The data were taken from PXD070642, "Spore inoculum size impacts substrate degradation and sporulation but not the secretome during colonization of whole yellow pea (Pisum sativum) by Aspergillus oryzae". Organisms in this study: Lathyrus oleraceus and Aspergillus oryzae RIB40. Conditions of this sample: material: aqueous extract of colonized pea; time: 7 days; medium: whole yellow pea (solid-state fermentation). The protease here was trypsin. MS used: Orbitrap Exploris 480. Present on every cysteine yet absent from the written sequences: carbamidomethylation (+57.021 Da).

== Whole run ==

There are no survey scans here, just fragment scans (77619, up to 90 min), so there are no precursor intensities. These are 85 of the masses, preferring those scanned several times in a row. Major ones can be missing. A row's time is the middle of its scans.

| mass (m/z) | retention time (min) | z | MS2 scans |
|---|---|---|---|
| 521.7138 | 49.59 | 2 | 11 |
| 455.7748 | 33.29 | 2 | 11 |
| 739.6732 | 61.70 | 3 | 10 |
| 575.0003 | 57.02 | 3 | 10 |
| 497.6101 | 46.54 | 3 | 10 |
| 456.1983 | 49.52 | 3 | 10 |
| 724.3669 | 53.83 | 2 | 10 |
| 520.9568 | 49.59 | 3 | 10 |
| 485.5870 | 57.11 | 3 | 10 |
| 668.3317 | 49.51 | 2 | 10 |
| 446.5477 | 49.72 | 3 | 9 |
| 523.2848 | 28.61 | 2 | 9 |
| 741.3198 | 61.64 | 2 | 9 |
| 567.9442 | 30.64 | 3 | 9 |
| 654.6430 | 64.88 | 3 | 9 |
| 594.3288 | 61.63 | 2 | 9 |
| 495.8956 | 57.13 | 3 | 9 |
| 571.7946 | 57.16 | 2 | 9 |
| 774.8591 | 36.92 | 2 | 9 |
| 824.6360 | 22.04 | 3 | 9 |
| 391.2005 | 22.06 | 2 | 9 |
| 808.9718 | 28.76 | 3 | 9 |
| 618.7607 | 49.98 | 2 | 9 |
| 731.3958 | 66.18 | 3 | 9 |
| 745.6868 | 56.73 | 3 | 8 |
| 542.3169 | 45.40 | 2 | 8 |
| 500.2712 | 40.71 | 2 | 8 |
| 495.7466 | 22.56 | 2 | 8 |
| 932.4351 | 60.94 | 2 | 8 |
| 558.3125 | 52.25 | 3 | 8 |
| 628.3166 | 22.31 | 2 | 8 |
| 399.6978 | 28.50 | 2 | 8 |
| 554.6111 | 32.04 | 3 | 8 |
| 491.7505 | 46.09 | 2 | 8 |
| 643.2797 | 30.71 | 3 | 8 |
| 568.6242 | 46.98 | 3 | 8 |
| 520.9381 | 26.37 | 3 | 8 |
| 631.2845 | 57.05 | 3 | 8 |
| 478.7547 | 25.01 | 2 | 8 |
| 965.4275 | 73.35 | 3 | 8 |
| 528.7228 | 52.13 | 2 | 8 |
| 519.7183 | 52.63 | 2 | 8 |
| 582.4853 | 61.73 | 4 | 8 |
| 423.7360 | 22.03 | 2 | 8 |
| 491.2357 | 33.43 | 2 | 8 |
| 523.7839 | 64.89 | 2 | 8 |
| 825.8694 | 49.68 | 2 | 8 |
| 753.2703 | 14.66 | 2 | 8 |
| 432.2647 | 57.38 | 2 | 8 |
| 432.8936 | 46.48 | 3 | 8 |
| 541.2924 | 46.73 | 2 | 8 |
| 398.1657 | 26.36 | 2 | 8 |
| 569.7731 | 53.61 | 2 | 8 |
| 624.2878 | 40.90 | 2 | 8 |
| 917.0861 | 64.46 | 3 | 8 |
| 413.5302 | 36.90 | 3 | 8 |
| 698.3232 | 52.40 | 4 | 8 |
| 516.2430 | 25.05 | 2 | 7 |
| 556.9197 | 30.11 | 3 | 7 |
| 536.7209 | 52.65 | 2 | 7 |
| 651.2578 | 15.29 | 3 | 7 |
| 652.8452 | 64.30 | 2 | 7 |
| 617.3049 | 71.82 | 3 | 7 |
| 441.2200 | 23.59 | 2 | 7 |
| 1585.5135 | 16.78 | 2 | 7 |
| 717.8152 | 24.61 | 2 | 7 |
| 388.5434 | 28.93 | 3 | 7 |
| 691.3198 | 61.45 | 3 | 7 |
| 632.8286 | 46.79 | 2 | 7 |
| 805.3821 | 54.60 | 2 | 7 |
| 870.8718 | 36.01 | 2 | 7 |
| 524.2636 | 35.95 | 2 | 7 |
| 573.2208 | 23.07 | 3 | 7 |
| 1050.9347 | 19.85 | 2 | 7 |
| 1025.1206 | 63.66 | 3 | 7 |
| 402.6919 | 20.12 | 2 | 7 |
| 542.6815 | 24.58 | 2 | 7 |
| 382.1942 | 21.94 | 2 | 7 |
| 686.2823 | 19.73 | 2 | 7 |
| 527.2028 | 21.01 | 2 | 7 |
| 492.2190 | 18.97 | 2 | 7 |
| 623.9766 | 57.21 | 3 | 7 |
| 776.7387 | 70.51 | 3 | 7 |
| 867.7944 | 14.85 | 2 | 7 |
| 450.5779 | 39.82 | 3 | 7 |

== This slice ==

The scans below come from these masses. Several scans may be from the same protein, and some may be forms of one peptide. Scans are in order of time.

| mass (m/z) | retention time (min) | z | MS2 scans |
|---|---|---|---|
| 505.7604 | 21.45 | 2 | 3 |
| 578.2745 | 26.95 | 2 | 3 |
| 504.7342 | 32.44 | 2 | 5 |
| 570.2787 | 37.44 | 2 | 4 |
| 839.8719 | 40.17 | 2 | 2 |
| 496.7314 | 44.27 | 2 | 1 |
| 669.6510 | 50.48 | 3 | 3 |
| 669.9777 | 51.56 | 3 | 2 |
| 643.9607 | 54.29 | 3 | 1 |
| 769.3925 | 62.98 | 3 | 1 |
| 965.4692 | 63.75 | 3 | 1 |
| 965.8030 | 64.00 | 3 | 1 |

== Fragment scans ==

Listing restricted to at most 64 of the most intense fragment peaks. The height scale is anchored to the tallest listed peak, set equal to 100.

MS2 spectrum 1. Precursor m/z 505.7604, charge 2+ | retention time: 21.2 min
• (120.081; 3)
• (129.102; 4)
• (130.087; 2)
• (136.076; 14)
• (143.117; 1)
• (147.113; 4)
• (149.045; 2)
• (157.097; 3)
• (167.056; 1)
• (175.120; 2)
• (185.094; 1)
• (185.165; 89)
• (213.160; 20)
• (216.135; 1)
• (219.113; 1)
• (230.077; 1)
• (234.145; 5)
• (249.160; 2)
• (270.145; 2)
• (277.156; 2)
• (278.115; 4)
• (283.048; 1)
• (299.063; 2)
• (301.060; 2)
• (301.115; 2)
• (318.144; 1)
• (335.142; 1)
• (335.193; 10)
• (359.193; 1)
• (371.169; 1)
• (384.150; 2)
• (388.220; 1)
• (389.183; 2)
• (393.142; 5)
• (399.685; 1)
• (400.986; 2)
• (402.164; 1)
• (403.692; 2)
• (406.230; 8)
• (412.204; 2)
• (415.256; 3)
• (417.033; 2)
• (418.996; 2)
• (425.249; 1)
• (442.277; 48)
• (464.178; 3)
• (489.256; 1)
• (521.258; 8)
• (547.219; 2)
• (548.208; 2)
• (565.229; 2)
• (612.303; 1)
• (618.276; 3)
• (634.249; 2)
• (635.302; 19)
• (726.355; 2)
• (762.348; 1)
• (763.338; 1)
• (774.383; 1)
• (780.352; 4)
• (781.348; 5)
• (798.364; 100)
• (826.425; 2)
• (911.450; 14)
Labelled peaks: y1 = 147.113, y2 = 234.145, y3 = 335.193, y4 = 406.230, y5 = 521.258, y6 = 635.302, y7 = 798.364, y7 2+ = 399.685, y8 = 911.450, b2 = 213.160, y1-H2O = 129.102, y1-NH3 = 130.087, y2-H2O = 216.135, y4-H2O = 388.220, y6-NH3 = 618.276, y7-H2O = 780.352, a2 = 185.165, internal-ND = 230.077, internal-IY-CO = 249.160, internal-IY = 277.156, internal-YN = 278.115, internal-NDA = 301.115, internal-YND = 393.142, internal-NDAT = 402.164, internal-YNDA = 464.178, imm. Y = 136.076
Matches:
- VIYNDATSK, very high
Protein: DNA, SC010 (AO090010000562, Q2TWG9)

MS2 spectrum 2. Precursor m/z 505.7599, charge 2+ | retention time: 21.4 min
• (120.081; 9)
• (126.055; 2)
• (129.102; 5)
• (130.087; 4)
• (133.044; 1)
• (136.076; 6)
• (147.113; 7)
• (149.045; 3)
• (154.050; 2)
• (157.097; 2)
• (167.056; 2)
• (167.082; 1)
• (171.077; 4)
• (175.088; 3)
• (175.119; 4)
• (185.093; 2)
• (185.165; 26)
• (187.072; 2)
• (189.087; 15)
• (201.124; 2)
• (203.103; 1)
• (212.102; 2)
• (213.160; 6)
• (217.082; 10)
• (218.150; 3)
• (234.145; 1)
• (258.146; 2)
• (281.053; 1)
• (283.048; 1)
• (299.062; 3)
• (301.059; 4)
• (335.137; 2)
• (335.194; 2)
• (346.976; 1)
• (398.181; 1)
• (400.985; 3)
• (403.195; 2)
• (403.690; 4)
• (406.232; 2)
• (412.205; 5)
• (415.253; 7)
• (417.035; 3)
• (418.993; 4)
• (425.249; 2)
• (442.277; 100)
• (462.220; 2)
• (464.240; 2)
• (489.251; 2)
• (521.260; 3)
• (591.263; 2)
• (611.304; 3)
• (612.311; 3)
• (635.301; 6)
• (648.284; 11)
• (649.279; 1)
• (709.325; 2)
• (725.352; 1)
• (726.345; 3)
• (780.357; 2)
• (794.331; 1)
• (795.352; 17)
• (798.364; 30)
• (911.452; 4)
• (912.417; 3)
Same precursor as scan 1 and at about the same time. The peaks in common include scan 1's y1, y2, y3, y4, y5, y6, y7 and y8.
Labelled peaks: y1 = 147.113, y2 = 234.145, y3 = 335.194, y4 = 406.232, y5 = 521.260, y6 = 635.301, y7 = 798.364, y8 = 911.452, b2 = 213.160, y1-H2O = 129.102, y1-NH3 = 130.087, y7-H2O = 780.357, a2 = 185.165, imm. Y = 136.076
Matches:
- VIYNDATSK, very high
Protein: DNA, SC010 (AO090010000562, Q2TWG9)

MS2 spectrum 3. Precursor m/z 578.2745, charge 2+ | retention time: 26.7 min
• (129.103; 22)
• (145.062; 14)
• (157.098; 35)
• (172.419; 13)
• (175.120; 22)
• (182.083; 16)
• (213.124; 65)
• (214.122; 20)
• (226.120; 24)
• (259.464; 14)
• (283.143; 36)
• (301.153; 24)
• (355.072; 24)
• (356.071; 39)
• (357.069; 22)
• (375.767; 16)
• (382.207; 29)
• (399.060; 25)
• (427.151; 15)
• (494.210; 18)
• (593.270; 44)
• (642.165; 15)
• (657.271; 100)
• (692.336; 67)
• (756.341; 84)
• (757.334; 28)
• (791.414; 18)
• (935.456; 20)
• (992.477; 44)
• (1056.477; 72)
Labelled peaks: y1 = 175.120, y4 = 494.210, y5 = 657.271, y6 = 756.341, y10 = 1056.477, b2 = 157.098, b3 = 214.122, b4 = 301.153, y5-CH4SO = 593.270, y7-CH4SO = 791.414, b4-H2O = 283.143, b5-H2O = 382.207, a2 = 129.103, internal-GS = 145.062
Matches:
- VGGSVVYM(ox)GDR, very high
Protein: DNA, SC010 (AO090010000562, Q2TWG9)

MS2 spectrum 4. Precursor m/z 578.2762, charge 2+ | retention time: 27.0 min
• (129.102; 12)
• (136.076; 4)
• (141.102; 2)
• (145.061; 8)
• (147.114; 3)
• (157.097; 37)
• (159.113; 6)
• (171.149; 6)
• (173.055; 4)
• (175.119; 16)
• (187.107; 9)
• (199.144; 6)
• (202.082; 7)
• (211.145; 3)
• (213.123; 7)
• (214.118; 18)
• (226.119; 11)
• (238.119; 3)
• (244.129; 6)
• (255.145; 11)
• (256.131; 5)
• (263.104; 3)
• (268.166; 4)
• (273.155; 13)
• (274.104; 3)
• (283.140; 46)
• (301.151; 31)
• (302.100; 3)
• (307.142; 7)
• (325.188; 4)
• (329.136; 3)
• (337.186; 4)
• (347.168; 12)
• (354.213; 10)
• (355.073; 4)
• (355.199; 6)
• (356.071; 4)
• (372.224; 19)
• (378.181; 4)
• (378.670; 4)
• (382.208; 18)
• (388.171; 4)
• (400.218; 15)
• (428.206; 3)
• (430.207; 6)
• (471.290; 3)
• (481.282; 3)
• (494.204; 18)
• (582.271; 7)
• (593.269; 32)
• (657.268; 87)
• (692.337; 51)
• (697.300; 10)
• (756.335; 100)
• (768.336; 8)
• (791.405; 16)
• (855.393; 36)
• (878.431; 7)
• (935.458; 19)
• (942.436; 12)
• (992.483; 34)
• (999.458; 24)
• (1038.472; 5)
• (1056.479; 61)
Same precursor as scan 3 and at about the same time. The peaks in common include that scan's b2, b3, b4, y1, y4, y5, y6 and y10.
Labelled peaks: y1 = 175.119, y3 = 347.168, y4 = 494.204, y5 = 657.268, y5 2+ = 329.136, y6 = 756.335, y6 2+ = 378.670, y7 2+ = 428.206, y8 = 942.436, y9 = 999.458, y10 = 1056.479, b2 = 157.097, b3 = 214.118, b4 = 301.151, b5 = 400.218, y4-CH4SO = 430.207, y5-CH4SO = 593.269, y6-CH4SO = 692.337, y7-CH4SO = 791.405, y9-CH4SO = 935.458, y10-CH4SO = 992.483, y10-H2O = 1038.472, b4-H2O = 283.140, b5-H2O = 382.208, b6-H2O = 481.282, a2 = 129.102, a4 = 273.155, a5 = 372.224, internal-GS = 145.061, internal-SV-CO = 159.113, internal-VV-CO = 171.149, internal-GD = 173.055, internal-SV = 187.107, internal-VV = 199.144, internal-GGS = 202.082, internal-GSV-H2O = 226.119, internal-GSV = 244.129, imm. Y = 136.076
Matches:
- VGGSVVYM(ox)GDR, very high
Protein: DNA, SC010 (AO090010000562, Q2TWG9)

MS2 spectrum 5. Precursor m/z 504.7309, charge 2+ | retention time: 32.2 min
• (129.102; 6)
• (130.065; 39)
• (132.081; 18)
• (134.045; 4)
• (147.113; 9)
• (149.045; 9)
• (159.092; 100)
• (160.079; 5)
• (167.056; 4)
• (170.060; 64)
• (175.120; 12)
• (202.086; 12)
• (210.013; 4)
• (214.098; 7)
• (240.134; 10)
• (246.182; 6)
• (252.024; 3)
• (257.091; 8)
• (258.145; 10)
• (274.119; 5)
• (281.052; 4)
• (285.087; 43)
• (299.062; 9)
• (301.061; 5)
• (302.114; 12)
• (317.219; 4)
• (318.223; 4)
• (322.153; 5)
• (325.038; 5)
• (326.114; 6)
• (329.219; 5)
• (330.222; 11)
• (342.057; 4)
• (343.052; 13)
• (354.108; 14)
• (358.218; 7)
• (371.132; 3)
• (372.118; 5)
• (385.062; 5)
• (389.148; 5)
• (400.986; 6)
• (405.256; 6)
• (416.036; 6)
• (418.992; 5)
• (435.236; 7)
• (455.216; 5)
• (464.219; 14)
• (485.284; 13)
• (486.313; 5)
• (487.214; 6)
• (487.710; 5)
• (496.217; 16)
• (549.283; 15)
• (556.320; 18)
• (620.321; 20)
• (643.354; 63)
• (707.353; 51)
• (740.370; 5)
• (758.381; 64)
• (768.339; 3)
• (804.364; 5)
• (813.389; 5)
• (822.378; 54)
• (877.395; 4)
Labelled peaks: y1 = 175.120, y2 = 322.153, y3 = 435.236, y4 = 549.283, y5 = 620.321, y6 = 707.353, y7 = 822.378, b2 = 302.114, b3 = 389.148, y4-CH4SO = 485.284, y5-CH4SO = 556.320, y6-CH4SO = 643.354, y7-CH4SO = 758.381, y7-H2O = 804.364, b3-H2O = 371.132, a2 = 274.119, p-NH3 2+ = 496.217, imm. W = 159.092
Matches:
- WDSANLM(ox)R, very high
Protein: DNA, SC010 (AO090010000562, Q2TWG9)

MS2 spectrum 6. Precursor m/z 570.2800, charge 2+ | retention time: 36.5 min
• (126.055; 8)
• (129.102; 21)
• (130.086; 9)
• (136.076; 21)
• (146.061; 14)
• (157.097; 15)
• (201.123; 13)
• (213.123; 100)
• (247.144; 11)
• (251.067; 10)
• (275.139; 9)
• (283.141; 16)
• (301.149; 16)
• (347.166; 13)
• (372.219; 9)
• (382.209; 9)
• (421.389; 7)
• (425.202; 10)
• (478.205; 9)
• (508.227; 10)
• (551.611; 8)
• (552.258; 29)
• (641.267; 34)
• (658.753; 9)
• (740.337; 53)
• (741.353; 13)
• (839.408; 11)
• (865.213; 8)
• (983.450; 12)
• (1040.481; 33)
Compared with scan 3, this peptide measures about 15.99 Da lighter. Shared peaks include scan 3's b2 and b4. Moved by the same mass: scan 3's y5 to 641.267, y6 to 740.337, y10 to 1040.481.
Labelled peaks: y3 = 347.166, y4 = 478.205, y5 = 641.267, y6 = 740.337, y7 = 839.408, y9 = 983.450, y10 = 1040.481, b2 = 157.097, b4 = 301.149, b4-H2O = 283.141, b5-H2O = 382.209, a2 = 129.102, imm. Y = 136.076
Matches:
- VGGSVVYMGDR, very high
Protein: DNA, SC010 (AO090010000562, Q2TWG9)

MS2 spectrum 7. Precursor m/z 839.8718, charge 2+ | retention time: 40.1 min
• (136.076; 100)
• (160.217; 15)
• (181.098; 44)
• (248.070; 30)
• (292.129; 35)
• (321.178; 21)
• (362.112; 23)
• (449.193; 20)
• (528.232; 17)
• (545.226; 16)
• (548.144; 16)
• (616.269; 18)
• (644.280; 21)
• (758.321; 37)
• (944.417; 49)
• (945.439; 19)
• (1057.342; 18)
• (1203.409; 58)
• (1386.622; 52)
Labelled peaks: y3 = 321.178, y5 = 644.280, y6 = 758.321, y8 = 944.417, y9-NH3 2+ = 528.232, imm. Y = 136.076
Matches:
- LDGSSFQSVNCYSSK, high
Protein: DNA, SC010 (AO090010000562, Q2TWG9)

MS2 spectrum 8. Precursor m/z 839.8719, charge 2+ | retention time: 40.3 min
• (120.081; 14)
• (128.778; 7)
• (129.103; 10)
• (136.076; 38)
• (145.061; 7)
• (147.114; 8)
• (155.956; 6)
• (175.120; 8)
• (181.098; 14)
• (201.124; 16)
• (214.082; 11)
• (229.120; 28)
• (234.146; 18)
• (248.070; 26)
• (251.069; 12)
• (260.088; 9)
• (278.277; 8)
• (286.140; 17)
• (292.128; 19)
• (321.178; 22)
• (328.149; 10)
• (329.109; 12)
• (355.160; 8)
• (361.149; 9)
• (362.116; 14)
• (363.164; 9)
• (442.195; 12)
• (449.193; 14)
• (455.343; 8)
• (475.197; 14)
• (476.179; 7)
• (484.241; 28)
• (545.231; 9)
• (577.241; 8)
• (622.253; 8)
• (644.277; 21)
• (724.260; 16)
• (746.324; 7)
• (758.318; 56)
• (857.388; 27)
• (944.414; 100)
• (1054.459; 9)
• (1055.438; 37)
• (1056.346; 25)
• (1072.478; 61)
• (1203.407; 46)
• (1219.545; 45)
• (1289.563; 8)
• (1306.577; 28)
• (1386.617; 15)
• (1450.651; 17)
The same precursor as scan 7 and at about the same time. The peaks in common include that scan's y3, y5, y6 and y8.
Labelled peaks: y1 = 147.114, y2 = 234.146, y3 = 321.178, y4 = 484.241, y5 = 644.277, y6 = 758.318, y7 = 857.388, y8 = 944.414, y9 = 1072.478, y10 = 1219.545, y11 = 1306.577, y13 = 1450.651, b2 = 229.120, b3 = 286.140, y1-H2O = 129.103, y9-H2O = 1054.459, y9-NH3 = 1055.438, y11-NH3 = 1289.563, b4-H2O = 355.160, b5-H2O = 442.195, a2 = 201.124, internal-GS = 145.061, internal-DGS = 260.088, imm. F = 120.081, imm. Y = 136.076
Matches:
- LDGSSFQSVNCYSSK, very high
Protein: DNA, SC010 (AO090010000562, Q2TWG9)

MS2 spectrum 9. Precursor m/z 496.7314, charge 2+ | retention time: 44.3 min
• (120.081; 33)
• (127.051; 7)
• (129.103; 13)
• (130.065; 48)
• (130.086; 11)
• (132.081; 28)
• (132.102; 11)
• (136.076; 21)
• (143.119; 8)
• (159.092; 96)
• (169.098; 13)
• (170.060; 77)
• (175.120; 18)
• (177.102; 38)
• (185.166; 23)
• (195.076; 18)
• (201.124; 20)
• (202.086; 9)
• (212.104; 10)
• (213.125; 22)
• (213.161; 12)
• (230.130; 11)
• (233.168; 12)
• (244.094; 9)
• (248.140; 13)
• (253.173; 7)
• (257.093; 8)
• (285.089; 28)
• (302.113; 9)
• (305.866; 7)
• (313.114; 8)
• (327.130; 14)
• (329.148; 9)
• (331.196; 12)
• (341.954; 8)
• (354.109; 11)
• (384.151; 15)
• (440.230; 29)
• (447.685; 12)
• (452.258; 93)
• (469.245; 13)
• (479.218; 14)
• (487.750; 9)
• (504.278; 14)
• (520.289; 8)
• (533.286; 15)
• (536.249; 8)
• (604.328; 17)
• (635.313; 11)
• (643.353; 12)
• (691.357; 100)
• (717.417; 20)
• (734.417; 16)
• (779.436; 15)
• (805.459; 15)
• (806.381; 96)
Compared with scan 5, the neutral mass is about 16.00 Da lighter. Recurring here: scan 5's b2 and y1. Shifted by that mass: scan 5's y4 to 533.286, y5 to 604.328, y6 to 691.357, y7 to 806.381.
Labelled peaks: y1 = 175.120, y4 = 533.286, y5 = 604.328, y6 = 691.357, y7 = 806.381, b2 = 302.113, imm. W = 159.092
Matches:
- WDSANLMR, very high
Protein: DNA, SC010 (AO090010000562, Q2TWG9)

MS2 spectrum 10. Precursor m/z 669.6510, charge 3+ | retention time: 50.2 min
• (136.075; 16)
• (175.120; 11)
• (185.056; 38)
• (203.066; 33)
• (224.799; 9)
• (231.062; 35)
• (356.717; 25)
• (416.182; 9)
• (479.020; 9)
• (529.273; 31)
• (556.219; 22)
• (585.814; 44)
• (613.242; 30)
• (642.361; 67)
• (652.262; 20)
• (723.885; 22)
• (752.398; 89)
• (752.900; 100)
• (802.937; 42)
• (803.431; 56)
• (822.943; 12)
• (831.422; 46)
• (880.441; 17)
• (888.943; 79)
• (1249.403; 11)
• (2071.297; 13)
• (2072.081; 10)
Labelled peaks: y1 = 175.120, y6 2+ = 356.717, y9 2+ = 529.273, y10 2+ = 585.814, y11 2+ = 642.361, y12 2+ = 723.885, y13 2+ = 752.398, y14 2+ = 802.937, y15 2+ = 831.422, y16 2+ = 888.943, b2 = 231.062, y16-NH3 2+ = 880.441, a2 = 203.066, imm. Y = 136.075, y13 2+ 13C = 752.900, y14 2+ 13C = 803.431
Matches:
- DDDGTGYLLTEDRPNGLR, very high
Protein: DNA, SC010 (AO090010000562, Q2TWG9)

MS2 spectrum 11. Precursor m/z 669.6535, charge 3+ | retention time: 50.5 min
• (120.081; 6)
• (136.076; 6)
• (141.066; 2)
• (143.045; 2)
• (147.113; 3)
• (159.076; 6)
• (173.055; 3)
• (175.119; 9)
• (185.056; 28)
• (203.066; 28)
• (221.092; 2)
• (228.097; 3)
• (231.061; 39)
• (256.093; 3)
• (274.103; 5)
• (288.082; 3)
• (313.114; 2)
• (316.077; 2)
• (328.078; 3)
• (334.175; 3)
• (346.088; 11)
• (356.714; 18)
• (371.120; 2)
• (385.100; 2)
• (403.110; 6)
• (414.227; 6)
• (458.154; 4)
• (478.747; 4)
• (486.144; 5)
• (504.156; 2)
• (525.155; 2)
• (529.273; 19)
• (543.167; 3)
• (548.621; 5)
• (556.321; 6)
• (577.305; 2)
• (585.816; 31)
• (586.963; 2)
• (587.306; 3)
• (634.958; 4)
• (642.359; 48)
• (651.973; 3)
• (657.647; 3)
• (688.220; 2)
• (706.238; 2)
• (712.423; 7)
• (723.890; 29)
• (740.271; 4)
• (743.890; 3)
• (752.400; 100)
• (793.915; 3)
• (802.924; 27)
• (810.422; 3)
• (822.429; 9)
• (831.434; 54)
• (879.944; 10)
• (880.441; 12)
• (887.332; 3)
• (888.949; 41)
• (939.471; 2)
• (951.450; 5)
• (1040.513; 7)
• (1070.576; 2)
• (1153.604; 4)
Same precursor as scan 10 and at about the same time. Shared peaks include that scan's y9 2+, y10 2+, y11 2+, y12 2+, y13 2+, y14 2+, y15 2+ and y16 2+.
Labelled peaks: y1 = 175.119, y5 = 556.321, y6 = 712.423, y6 2+ = 356.714, y7 2+ = 414.227, y8 2+ = 478.747, y9 2+ = 529.273, y10 2+ = 585.816, y11 2+ = 642.359, y12 2+ = 723.890, y13 2+ = 752.400, y14 2+ = 802.924, y15 2+ = 831.434, y16 2+ = 888.949, b2 = 231.061, b3 = 346.088, b4 = 403.110, b5 = 504.156, y7-NH3 = 810.422, y8-NH3 = 939.471, y9-NH3 = 1040.513, y10-NH3 = 1153.604, y10-NH3 2+ = 577.305, y13-NH3 2+ = 743.890, y14-H2O 2+ = 793.915, y15-H2O 2+ = 822.429, y16-H2O 2+ = 879.944, y16-NH3 2+ = 880.441, b3-H2O = 328.078, b4-H2O = 385.100, b5-H2O = 486.144, b6-H2O = 543.167, b7-H2O = 706.238, a2 = 203.066, internal-GT-H2O = 141.066, internal-GT = 159.076, internal-DG = 173.055, internal-GY = 221.092, internal-DGT-H2O = 256.093, internal-DGT = 274.103, internal-DDG = 288.082, internal-GYL = 334.175, imm. Y = 136.076
Matches:
- DDDGTGYLLTEDRPNGLR, very high
Protein: DNA, SC010 (AO090010000562, Q2TWG9)

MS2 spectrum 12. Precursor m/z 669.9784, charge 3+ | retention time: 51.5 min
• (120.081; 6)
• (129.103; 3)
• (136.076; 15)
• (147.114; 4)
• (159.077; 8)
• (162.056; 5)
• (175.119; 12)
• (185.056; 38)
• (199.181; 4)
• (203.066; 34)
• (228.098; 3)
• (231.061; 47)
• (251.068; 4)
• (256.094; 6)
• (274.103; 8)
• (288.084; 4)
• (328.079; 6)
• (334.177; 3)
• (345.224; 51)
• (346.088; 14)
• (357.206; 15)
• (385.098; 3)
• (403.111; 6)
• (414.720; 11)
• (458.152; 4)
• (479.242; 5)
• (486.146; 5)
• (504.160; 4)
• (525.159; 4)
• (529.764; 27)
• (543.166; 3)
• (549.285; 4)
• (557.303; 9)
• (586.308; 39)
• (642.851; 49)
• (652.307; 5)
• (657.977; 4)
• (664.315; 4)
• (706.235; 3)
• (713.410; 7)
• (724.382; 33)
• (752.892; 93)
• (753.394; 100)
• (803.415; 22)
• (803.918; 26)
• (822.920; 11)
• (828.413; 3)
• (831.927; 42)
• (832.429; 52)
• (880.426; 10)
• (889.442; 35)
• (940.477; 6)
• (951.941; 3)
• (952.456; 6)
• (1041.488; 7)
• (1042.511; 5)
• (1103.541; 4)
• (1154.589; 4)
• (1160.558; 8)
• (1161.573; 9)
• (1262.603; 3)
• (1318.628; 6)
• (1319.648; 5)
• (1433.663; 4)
Relative to scan 11, the neutral mass is about 0.97 Da heavier. The peaks in common include that scan's b2, b3, b4, b5 and y1. Moved by the same mass, divided by the ion's charge: scan 11's y5 to 557.303, y6 to 713.410, y6 2+ to 357.206, y7 2+ to 414.720, y8 2+ to 479.242.
Labelled peaks: y1 = 175.119, y3 = 345.224, y5 = 557.303, y6 = 713.410, y6 2+ = 357.206, y7 2+ = 414.720, y8 2+ = 479.242, y9 2+ = 529.764, y10 2+ = 586.308, y11 2+ = 642.851, y12 2+ = 724.382, y13 2+ = 752.892, y14 2+ = 803.415, y15 2+ = 831.927, y16 2+ = 889.442, b2 = 231.061, b3 = 346.088, b4 = 403.111, b5 = 504.160, y9-NH3 = 1041.488, y10-NH3 = 1154.589, y15-H2O 2+ = 822.920, y16-H2O 2+ = 880.426, b3-H2O = 328.079, b4-H2O = 385.098, b5-H2O = 486.146, b6-H2O = 543.166, b7-H2O = 706.235, a2 = 203.066, internal-GT = 159.077, internal-DGT-H2O = 256.094, internal-DGT = 274.103, internal-DDG = 288.084, internal-GYL = 334.177, imm. Y = 136.076, y13 2+ 13C = 753.394, y14 2+ 13C = 803.918, y15 2+ 13C = 832.429
Matches:
- DDDGTGYLLTEDRPN(deam)GLR, very high
Protein: DNA, SC010 (AO090010000562, Q2TWG9)

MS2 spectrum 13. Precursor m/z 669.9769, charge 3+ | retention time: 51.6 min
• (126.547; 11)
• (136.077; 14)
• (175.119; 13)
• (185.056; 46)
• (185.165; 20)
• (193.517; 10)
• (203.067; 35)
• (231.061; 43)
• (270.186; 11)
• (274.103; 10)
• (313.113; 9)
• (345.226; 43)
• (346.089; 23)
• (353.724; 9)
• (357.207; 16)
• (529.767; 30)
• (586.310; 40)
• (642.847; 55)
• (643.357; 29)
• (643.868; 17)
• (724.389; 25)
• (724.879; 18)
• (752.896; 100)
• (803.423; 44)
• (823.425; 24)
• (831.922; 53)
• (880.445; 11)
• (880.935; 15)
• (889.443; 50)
Same precursor as scan 12 and at about the same time. Shared peaks include that scan's y9 2+, y10 2+, y11 2+, y12 2+, y13 2+, y14 2+, y15 2+ and y16 2+.
Labelled peaks: y1 = 175.119, y3 = 345.226, y6 2+ = 357.207, y9 2+ = 529.767, y10 2+ = 586.310, y11 2+ = 642.847, y12 2+ = 724.389, y13 2+ = 752.896, y14 2+ = 803.423, y15 2+ = 831.922, y16 2+ = 889.443, b2 = 231.061, b3 = 346.089, y15-NH3 2+ = 823.425, y16-H2O 2+ = 880.445, y16-NH3 2+ = 880.935, a2 = 203.067, internal-DGT = 274.103, imm. Y = 136.077
Matches:
- DDDGTGYLLTEDRPN(deam)GLR, very high
Protein: DNA, SC010 (AO090010000562, Q2TWG9)

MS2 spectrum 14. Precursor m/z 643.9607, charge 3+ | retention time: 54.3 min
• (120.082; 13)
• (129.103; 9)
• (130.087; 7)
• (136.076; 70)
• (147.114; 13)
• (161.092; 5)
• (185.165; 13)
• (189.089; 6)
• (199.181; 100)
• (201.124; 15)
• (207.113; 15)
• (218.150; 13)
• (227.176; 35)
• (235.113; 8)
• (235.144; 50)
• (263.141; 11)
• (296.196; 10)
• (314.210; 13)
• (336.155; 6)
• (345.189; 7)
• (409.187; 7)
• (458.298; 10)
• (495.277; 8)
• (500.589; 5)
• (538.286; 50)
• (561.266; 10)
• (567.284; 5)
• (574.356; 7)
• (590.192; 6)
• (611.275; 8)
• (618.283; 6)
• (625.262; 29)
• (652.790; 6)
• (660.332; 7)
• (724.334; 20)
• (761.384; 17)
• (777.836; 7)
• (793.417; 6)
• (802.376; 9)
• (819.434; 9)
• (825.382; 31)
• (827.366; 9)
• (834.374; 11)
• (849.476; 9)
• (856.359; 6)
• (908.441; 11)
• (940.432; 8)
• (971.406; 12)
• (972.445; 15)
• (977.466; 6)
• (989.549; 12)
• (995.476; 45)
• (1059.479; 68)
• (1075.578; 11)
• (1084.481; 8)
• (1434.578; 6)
Labelled peaks: y1 = 147.114, y2 = 218.150, y5 = 567.284, y8 = 856.359, y9 = 971.406, y10 = 1084.481, y11 2+ = 611.275, y13 2+ = 777.836, y14 2+ = 834.374, b2 = 263.141, y1-H2O = 129.103, y1-NH3 = 130.087, y2-NH3 = 201.124, y14-CH4SO 2+ = 802.376, y14-H2O 2+ = 825.382, a2 = 235.144, imm. Y = 136.076
Matches:
- YVLWM(ox)HIDSSDYGEAK, very high
Protein: DNA, SC010 (AO090010000562, Q2TWG9)
Probably co-isolated: LISFTVTDSM(ox)R [z=2] - b2 = 227.176, b3 = 314.210, y3 = 409.187, y5 = 625.262, y6 = 724.334, y8 = 972.445, y9 = 1059.479

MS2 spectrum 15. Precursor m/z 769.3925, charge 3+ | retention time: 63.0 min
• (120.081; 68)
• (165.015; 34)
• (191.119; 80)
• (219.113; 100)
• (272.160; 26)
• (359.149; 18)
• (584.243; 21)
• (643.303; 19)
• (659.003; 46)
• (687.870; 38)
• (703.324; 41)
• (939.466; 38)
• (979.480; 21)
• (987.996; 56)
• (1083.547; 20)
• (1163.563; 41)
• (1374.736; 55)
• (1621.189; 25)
Labelled peaks: y12 = 1374.736, y12 2+ = 687.870, y18 2+ = 939.466, y19 2+ = 987.996, y19 3+ = 659.003, b2 = 219.113, y19-NH3 2+ = 979.480, a2 = 191.119, imm. F = 120.081
Matches:
- AFLPSGSGNTPFTSTLHTTLEK, low
Protein: DNA, SC010 (AO090010000562, Q2TWG9), if the peptide is right

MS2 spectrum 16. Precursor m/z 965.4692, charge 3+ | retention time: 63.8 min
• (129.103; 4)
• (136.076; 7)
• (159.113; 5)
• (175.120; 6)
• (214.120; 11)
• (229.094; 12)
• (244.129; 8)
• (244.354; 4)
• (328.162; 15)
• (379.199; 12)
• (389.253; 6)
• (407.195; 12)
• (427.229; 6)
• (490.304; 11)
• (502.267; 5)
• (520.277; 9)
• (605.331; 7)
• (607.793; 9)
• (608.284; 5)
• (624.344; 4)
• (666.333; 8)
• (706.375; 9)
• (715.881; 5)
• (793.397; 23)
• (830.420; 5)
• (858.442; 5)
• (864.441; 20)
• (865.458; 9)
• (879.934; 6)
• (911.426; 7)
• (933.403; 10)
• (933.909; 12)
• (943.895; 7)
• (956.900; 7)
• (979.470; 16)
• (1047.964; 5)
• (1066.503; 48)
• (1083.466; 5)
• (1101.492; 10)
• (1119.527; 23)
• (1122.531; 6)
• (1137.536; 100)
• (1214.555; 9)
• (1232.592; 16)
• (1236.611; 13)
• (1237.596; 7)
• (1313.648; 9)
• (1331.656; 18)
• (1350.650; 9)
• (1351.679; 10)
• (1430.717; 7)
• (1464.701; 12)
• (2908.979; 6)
Labelled peaks: y1 = 175.120, y3 = 389.253, y4 = 490.304, y5 = 605.331, y6 = 706.375, y7 = 793.397, y8 = 864.441, y9 = 979.470, y10 = 1066.503, y11 = 1137.536, y12 = 1236.611, y13 = 1350.650, y14 = 1464.701, b3 = 244.129, b4 = 407.195, b5 = 520.277, b13 = 1232.592, b14 = 1331.656, b15 = 1430.717, y11-H2O = 1119.527, y22-NH3 2+ = 1122.531, b5-H2O = 502.267, b12-H2O = 1101.492, b13-H2O = 1214.555, b14-H2O = 1313.648, a2 = 159.113, a4 = 379.199, internal-VN = 214.120, internal-NN = 229.094, internal-VNN = 328.162, internal-VVNN = 427.229, imm. Y = 136.076
Matches:
- SVGYIGGPDDGTIVVNNVASDASTDTTIR, very high
Protein: DNA, SC010 (AO090010000562, Q2TWG9)

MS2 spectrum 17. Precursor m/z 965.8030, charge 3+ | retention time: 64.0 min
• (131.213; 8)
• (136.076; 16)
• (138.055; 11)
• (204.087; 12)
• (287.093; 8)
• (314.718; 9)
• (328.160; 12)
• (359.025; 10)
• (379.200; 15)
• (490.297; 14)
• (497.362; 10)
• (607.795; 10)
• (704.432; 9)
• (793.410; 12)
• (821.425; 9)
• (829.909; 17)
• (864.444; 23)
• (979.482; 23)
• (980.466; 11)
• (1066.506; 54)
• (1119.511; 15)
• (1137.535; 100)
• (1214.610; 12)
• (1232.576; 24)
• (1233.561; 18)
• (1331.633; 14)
Labelled peaks: y4 = 490.297, y7 = 793.410, y8 = 864.444, y9 = 979.482, y10 = 1066.506, y11 = 1137.535, b12 = 1119.511, b13 = 1232.576, b14 = 1331.633, internal-VNN = 328.160, imm. Y = 136.076
Matches:
- SVGYIGGPDDGTIVVNNVASDASTDTTIR with an M+1 precursor, high
Protein: DNA, SC010 (AO090010000562, Q2TWG9)

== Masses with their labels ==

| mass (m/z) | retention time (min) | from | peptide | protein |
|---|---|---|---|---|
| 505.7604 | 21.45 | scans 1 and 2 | VIYNDATSK | DNA, SC010 (Q2TWG9) |
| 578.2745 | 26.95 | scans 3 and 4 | VGGSVVYM(ox)GDR | DNA, SC010 (Q2TWG9) |
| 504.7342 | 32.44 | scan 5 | WDSANLM(ox)R | DNA, SC010 (Q2TWG9) |
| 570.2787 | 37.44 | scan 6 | VGGSVVYMGDR | DNA, SC010 (Q2TWG9) |
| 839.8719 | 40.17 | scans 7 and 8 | LDGSSFQSVNCYSSK | DNA, SC010 (Q2TWG9) |
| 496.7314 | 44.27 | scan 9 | WDSANLMR | DNA, SC010 (Q2TWG9) |
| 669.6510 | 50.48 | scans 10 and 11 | DDDGTGYLLTEDRPNGLR | DNA, SC010 (Q2TWG9) |
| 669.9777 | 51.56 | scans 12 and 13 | DDDGTGYLLTEDRPN(deam)GLR | DNA, SC010 (Q2TWG9) |
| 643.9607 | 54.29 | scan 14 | YVLWM(ox)HIDSSDYGEAK | DNA, SC010 (Q2TWG9) |
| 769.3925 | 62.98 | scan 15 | AFLPSGSGNTPFTSTLHTTLEK (uncertain) | DNA, SC010 (Q2TWG9), if the peptide is right |
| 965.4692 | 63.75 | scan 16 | SVGYIGGPDDGTIVVNNVASDASTDTTIR | DNA, SC010 (Q2TWG9) |
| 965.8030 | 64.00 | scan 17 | SVGYIGGPDDGTIVVNNVASDASTDTTIR with an M+1 precursor | DNA, SC010 (Q2TWG9) |

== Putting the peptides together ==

- Scans 1, 2, 3, 4, 5, 6, 7, 8, 9, 10, 11, 12, 13, 14, 16 and 17: 7 peptides of DNA, SC010 (AO090010000562, Q2TWG9). These scans cover residues 58-72, 103-127, 161-178, 276-294 and 360-388 of its 460 residues. Scan 15 may belong here too.